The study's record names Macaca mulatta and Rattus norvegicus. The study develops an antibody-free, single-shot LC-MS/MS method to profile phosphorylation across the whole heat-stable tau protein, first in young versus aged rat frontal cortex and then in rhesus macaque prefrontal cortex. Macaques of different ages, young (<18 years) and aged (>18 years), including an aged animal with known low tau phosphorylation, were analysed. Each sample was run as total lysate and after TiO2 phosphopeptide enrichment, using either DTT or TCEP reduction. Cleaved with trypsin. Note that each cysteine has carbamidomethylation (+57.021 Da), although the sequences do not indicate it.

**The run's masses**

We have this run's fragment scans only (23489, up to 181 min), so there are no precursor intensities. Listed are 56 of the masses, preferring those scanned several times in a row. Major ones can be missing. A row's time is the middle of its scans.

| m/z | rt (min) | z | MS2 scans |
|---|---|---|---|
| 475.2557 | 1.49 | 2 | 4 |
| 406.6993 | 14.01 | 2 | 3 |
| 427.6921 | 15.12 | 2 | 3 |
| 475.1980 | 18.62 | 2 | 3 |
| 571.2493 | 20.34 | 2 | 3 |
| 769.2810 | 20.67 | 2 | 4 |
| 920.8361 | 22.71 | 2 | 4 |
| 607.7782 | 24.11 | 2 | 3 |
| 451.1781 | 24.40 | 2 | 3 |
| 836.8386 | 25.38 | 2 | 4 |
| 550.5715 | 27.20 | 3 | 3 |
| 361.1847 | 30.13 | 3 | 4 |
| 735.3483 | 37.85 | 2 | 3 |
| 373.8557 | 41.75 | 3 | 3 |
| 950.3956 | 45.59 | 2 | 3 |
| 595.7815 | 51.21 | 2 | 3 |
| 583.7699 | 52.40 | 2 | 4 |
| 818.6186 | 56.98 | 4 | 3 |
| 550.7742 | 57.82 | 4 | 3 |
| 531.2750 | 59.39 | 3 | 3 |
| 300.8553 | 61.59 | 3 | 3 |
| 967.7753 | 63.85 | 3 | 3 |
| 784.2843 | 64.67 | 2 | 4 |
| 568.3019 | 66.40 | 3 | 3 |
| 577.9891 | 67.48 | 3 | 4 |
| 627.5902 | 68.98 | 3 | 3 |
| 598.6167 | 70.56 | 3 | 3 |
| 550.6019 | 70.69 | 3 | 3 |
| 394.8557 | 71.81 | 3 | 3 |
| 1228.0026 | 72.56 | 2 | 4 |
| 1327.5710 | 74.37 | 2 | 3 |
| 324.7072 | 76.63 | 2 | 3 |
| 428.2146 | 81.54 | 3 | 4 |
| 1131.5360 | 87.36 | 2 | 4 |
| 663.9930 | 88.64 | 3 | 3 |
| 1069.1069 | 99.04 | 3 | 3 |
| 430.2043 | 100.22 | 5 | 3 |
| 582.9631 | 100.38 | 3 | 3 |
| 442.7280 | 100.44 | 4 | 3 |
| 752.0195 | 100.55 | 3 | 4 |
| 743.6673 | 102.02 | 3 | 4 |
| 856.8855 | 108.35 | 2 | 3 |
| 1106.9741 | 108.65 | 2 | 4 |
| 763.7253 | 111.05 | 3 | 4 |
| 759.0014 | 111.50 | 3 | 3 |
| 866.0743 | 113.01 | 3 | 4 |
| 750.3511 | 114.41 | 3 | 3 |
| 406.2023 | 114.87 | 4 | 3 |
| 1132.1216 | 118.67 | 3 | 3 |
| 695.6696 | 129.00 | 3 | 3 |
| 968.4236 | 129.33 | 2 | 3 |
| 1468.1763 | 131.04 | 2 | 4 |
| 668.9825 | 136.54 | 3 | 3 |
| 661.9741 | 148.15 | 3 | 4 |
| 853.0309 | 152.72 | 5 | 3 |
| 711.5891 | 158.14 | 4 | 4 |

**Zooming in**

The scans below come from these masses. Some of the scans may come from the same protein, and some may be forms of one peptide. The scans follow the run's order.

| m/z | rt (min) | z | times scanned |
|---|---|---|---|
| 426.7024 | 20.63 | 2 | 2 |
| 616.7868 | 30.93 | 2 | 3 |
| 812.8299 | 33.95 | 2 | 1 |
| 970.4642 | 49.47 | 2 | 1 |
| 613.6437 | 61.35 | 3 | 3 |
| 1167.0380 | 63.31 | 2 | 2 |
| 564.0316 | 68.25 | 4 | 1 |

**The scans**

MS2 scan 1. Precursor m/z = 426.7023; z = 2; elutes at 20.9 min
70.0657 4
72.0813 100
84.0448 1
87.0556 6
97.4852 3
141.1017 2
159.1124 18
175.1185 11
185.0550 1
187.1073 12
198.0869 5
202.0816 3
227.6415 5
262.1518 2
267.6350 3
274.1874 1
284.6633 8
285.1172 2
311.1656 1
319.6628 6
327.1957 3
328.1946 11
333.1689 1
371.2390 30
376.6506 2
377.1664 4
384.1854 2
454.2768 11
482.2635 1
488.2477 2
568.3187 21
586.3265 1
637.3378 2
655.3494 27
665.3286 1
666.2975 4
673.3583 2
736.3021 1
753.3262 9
Match: VSNT(+79.97)PVR
Chance of being right: 0.99
Alternative assignments: -
Source protein: Paralemmin-1 (PALM, A0A1D5QN16)
Peak annotations:
70.07,imm. P
72.08,imm. V
87.06,imm. N
159.11,a2
175.12,y1
187.11,b2
202.08,internal SN
227.64,y4-H3PO4++
274.19,y2
284.66,y5-H3PO4++
371.24,y3
377.17,y6++
384.19,b4-H3PO4
454.28,y4-H3PO4
568.32,y5-H3PO4
655.35,y6-H3PO4
666.30,y5
736.30,y6-NH3
753.33,y6

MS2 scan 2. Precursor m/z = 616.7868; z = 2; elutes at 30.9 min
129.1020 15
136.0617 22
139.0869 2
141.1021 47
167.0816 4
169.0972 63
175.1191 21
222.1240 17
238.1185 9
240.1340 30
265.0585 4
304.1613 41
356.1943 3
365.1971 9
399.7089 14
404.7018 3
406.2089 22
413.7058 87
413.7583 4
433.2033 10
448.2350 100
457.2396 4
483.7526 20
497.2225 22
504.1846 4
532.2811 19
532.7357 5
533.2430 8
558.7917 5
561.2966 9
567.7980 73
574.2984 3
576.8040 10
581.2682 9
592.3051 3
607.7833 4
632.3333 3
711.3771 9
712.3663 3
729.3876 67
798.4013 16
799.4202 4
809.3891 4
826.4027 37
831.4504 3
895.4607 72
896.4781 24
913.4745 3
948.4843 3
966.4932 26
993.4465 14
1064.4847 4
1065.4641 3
Match: APAPS(+79.97)PAKEER
Chance of being right: 0.99
Alternative assignments: -
Source protein: Paralemmin-1 (PALM, A0A1D5QN16)
Peak annotations:
141.10,a2
169.10,b2
175.12,y1
222.12,b3-H2O
240.13,b3
265.06,internal PS(+79.97)
304.16,y2
356.19,y6-H2O++
365.20,y6++
399.71,y7-H3PO4++
406.21,b5-H3PO4
433.20,y3
448.24,y8-H3PO4++
483.75,y9-H3PO4++
497.22,y8++
504.18,b5
532.28,y10-H3PO4++
532.74,y9++
561.30,y4
567.80,parent-H3PO4++
574.30,b7-H3PO4
581.27,y10++
607.78,parent-H2O++
632.33,y5
711.38,y6-H2O
712.37,y6-NH3
729.39,y6
798.40,y7-H3PO4
895.46,y8-H3PO4
966.49,y9-H3PO4
993.45,y8
1064.48,y9

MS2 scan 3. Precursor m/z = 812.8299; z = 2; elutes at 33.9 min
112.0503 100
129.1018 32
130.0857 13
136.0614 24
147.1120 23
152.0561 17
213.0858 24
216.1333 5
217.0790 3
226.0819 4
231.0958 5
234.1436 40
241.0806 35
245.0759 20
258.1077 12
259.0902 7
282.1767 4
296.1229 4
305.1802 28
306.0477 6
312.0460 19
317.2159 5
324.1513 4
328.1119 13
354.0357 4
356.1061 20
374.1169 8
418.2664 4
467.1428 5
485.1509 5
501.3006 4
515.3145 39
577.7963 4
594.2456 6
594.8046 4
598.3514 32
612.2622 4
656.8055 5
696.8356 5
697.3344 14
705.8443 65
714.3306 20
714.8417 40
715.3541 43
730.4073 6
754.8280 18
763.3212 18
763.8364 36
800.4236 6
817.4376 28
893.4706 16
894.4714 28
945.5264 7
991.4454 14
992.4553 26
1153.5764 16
Match: (+42.01)-SES(+79.97)SS(+79.97)KSSQPLASK
Chance of being right: 0.30
Alternative assignments: (+42.01)-SES(+79.97)S(+79.97)SKSSQPLASK (confidence 0.30); (+42.01)-S(+79.97)ESSS(+79.97)KSSQPLASK (confidence 0.15); (+42.01)-S(+79.97)ESS(+79.97)SKSSQPLASK (confidence 0.15)
Source protein: High mobility group protein HMG-I/HMG-Y (HMGA1, H9FTR0)
Peak annotations, taking the likeliest candidate:
129.10,y1-H2O
130.09,y1-NH3
147.11,y1
216.13,y2-H2O
231.10,a2
234.14,y2
241.08,b2-H2O
259.09,b2
305.18,y3
328.11,b3-H3PO4
418.27,y4
515.31,y5
730.41,y7
763.84,parent-H3PO4++
800.42,y8-NH3
817.44,y8
945.53,y9

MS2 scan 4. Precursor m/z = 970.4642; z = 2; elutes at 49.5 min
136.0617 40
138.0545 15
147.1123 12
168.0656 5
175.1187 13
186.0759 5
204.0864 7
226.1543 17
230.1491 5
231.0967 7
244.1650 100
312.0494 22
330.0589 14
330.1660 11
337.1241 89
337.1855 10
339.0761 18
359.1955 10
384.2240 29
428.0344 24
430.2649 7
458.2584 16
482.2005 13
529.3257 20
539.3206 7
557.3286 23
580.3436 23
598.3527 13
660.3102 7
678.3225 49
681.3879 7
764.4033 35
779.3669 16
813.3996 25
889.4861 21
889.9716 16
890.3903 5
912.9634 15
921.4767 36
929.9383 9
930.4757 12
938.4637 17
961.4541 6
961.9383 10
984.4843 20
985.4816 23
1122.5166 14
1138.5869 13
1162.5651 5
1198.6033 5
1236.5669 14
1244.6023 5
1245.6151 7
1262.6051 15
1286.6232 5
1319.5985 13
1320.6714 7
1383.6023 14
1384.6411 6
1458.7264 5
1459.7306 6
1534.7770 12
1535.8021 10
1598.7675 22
Match: KTEVVM(+15.99)NSQQTPVGT(+79.97)PK
Chance of being right: 0.99
Alternative assignments: -
Source protein: Paralemmin-1 (PALM, A0A1D5QN16)
Peak annotations:
147.11,y1
226.15,y2-H2O
230.15,b2
231.10,internal TE
244.17,y2
330.17,internal TEV
359.20,b3
384.22,y4-H3PO4
430.26,a4
458.26,b4
482.20,y4
539.32,b5-H2O
557.33,b5
580.34,y6-H3PO4
660.31,y6-H2O
678.32,y6
681.39,y7-H3PO4
779.37,y7
890.39,y8-NH3
921.48,parent-H3PO4++
938.46,parent-CH4SO++
961.45,parent-H2O++
961.94,parent-NH3++
1122.52,y10
1138.59,y11-H3PO4
1198.60,b11-CH4SO
1236.57,y11
1244.60,b11-H2O
1245.62,b11-H2O 13C
1262.61,b11
1319.60,y12-CH4SO
1383.60,y12
1458.73,b13
1459.73,b13 13C
1598.77,b15-H3PO4

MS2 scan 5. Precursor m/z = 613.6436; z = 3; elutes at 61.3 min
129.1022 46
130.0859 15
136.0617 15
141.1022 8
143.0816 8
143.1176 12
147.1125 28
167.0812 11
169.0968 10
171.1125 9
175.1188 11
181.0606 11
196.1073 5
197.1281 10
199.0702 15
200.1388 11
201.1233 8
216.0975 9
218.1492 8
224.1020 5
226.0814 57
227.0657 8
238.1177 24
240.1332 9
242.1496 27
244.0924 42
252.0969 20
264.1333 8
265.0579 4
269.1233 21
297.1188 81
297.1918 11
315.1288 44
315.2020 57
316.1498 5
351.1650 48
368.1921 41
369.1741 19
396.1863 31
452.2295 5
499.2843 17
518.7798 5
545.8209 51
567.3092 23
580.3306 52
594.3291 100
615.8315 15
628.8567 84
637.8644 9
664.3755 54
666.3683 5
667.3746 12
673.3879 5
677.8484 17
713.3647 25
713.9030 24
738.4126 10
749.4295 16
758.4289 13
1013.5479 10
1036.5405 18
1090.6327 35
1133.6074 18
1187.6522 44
Match: ENAVAPS(+79.97)PVRAPAPSPAK
Chance of being right: 0.99
Alternative assignments: -
Source protein: Paralemmin-1 (PALM, A0A1D5QN16)
Peak annotations:
129.10,y1-H2O
130.09,y1-NH3
141.10,internal AP-CO
143.12,internal AV-CO
147.11,y1
169.10,internal AP
171.11,internal AV
197.13,internal PV
200.14,y2-H2O
201.12,y2-NH3
216.10,a2
218.15,y2
226.08,b2-H2O
227.07,b2-NH3
240.13,internal APA
242.15,internal AVA
244.09,b2
265.06,internal PS(+79.97)
297.12,b3-H2O
297.19,y3-H2O
315.13,b3
315.20,y3
396.19,b4-H2O
499.28,y5
545.82,y11++
580.33,y12-H3PO4++
628.86,y13-H3PO4++
664.38,y14-H3PO4++
667.37,y7
677.85,y13++
713.36,y14++
738.41,y8
749.43,y16-H3PO4++
1090.63,y11

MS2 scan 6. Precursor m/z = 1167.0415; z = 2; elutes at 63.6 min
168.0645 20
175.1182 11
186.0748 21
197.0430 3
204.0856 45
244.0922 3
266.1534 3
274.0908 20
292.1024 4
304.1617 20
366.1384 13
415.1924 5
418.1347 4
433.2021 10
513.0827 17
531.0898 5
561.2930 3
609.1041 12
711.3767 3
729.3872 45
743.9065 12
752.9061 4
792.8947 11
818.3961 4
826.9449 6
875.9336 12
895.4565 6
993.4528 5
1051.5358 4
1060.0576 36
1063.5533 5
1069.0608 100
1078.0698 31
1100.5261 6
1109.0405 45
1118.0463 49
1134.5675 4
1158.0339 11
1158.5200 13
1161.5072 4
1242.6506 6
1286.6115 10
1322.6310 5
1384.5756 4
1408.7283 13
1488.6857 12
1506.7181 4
Relative to scan 2, this peptide measures about 1100.51 Da heavier. The peaks in common include that scan's y1, y2, y3, y4 and y6.
Match: ENAVAPS(+79.97)PVRAPAPS(+79.97)PAKEER
Chance of being right: 0.99
Alternative assignments: -
Source protein: Paralemmin-1 (PALM, A0A1D5QN16)
Peak annotations:
175.12,y1
244.09,b2
304.16,y2
415.19,y3-H2O
433.20,y3
561.29,y4
711.38,y6-H2O
729.39,y6
743.91,y14-H3PO4++
792.89,y14++
875.93,y16-H3PO4++
895.46,y8-H3PO4
1063.55,y10-H3PO4
1118.05,parent-H3PO4++
1158.03,parent-H2O++
1158.52,parent-NH3++
1242.65,b13-H3PO4
1322.63,b13-H2O
1506.72,b15-H3PO4

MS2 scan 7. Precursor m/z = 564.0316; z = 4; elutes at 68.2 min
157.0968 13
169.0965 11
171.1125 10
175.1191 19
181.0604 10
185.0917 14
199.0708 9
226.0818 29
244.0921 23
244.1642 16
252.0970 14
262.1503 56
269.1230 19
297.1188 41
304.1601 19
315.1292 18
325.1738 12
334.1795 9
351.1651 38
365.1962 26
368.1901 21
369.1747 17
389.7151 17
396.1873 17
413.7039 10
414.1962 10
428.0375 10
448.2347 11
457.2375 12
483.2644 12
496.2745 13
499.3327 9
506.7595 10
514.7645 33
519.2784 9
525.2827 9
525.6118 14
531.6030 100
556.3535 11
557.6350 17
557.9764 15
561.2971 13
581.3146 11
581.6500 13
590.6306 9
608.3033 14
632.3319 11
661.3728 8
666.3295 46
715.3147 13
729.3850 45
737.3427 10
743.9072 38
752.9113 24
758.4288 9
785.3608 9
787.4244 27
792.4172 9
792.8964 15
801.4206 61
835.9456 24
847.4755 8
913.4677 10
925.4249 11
Compared with scan 6, this peptide measures about 79.97 Da lighter. Recurring here: that scan's b2, y1, y2, y4 and y6. Moved by the same mass, divided by the ion's charge: that scan's y14++ to 752.91.
Match: ENAVAPS(+79.97)PVRAPAPSPAKEER
Chance of being right: 0.60
Alternative assignments: ENAVAPSPVRAPAPS(+79.97)PAKEER (confidence 0.35)
Source protein: Paralemmin-1 (PALM, A0A1D5QN16)
Peak annotations, taking the likeliest candidate:
175.12,y1
226.08,b2-H2O
244.09,b2
297.12,b3-H2O
304.16,y2
315.13,b3
365.20,y6++
396.19,b4-H2O
414.20,b4
448.23,y8-H2O++
457.24,y8++
561.30,y4
632.33,y5
729.39,y6
743.91,y14-H2O++
752.91,y14++
787.42,y15-H3PO4++
835.95,y16-H3PO4++
913.47,y8

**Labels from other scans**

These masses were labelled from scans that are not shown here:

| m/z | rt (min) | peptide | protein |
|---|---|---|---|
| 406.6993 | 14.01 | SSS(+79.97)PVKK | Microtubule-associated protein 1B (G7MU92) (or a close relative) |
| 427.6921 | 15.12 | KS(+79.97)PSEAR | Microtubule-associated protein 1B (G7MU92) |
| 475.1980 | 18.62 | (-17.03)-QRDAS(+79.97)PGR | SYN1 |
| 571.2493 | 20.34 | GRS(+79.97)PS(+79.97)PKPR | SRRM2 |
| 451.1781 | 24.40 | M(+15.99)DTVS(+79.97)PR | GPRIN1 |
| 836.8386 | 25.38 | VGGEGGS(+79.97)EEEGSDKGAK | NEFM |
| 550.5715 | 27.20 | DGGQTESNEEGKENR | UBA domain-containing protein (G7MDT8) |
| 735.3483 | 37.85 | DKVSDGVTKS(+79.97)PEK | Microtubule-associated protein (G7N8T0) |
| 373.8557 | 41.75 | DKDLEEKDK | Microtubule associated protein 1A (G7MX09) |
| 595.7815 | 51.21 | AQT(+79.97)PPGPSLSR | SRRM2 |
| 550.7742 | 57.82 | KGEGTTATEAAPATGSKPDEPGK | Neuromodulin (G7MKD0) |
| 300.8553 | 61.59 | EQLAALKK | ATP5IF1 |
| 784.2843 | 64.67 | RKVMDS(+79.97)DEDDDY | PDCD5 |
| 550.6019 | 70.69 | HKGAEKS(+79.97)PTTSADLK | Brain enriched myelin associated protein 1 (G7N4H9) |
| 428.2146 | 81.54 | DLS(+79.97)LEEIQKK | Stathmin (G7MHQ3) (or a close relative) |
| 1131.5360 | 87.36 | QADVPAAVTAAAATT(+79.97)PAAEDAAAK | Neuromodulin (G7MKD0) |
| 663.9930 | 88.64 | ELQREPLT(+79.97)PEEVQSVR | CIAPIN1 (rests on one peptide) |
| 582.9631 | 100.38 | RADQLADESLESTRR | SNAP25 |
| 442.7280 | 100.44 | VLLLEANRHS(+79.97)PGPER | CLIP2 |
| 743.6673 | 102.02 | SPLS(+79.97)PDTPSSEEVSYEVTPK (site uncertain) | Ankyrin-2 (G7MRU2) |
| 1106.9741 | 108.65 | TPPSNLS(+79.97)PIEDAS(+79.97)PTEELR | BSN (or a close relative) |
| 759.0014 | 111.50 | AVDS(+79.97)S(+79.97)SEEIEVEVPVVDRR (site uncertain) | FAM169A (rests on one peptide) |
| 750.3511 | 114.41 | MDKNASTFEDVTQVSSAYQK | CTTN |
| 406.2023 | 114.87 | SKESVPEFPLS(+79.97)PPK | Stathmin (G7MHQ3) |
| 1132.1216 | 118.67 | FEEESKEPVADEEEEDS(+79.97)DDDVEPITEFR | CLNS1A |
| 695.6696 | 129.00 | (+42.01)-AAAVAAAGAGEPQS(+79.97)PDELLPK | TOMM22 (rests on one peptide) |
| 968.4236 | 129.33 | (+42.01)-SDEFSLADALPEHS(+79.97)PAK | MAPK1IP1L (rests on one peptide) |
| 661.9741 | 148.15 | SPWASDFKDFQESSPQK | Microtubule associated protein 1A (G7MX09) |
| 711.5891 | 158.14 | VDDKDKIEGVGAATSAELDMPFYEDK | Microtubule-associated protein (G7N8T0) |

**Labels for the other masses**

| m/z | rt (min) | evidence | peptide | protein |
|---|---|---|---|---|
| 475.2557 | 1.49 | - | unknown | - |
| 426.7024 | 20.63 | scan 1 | VSNT(+79.97)PVR | PALM |
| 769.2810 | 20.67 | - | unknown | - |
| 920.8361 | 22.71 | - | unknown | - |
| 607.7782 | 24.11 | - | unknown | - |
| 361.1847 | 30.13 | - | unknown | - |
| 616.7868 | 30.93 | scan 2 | APAPS(+79.97)PAKEER | PALM |
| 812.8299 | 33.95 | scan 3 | (+42.01)-SES(+79.97)SS(+79.97)KSSQPLASK (site uncertain) | HMGA1 |
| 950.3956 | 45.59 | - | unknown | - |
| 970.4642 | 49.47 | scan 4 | KTEVVM(+15.99)NSQQTPVGT(+79.97)PK | PALM |
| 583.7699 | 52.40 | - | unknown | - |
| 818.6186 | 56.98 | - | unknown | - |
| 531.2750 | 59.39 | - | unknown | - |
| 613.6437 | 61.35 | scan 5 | ENAVAPS(+79.97)PVRAPAPSPAK | PALM |
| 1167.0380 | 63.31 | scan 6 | ENAVAPS(+79.97)PVRAPAPS(+79.97)PAKEER | PALM |
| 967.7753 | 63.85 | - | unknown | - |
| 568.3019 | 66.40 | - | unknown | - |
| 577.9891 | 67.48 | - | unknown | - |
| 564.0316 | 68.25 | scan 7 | ENAVAPS(+79.97)PVRAPAPSPAKEER (site uncertain) | PALM |
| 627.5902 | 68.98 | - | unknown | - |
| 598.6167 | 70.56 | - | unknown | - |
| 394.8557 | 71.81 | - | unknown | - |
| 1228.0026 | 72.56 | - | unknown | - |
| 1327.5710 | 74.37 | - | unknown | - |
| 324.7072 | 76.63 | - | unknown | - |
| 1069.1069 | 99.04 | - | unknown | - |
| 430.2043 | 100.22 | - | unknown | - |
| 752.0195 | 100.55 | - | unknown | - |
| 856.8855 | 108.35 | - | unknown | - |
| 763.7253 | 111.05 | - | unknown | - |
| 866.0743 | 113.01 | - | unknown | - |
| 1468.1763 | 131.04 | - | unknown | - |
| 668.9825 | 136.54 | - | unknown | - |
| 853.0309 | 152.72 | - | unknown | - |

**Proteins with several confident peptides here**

- Scans 1, 2, 4, 5, 6 and 7: 5 peptides of Paralemmin-1 (PALM, A0A1D5QN16). These scans cover residues 110-147 and 151-157 of its 387 residues.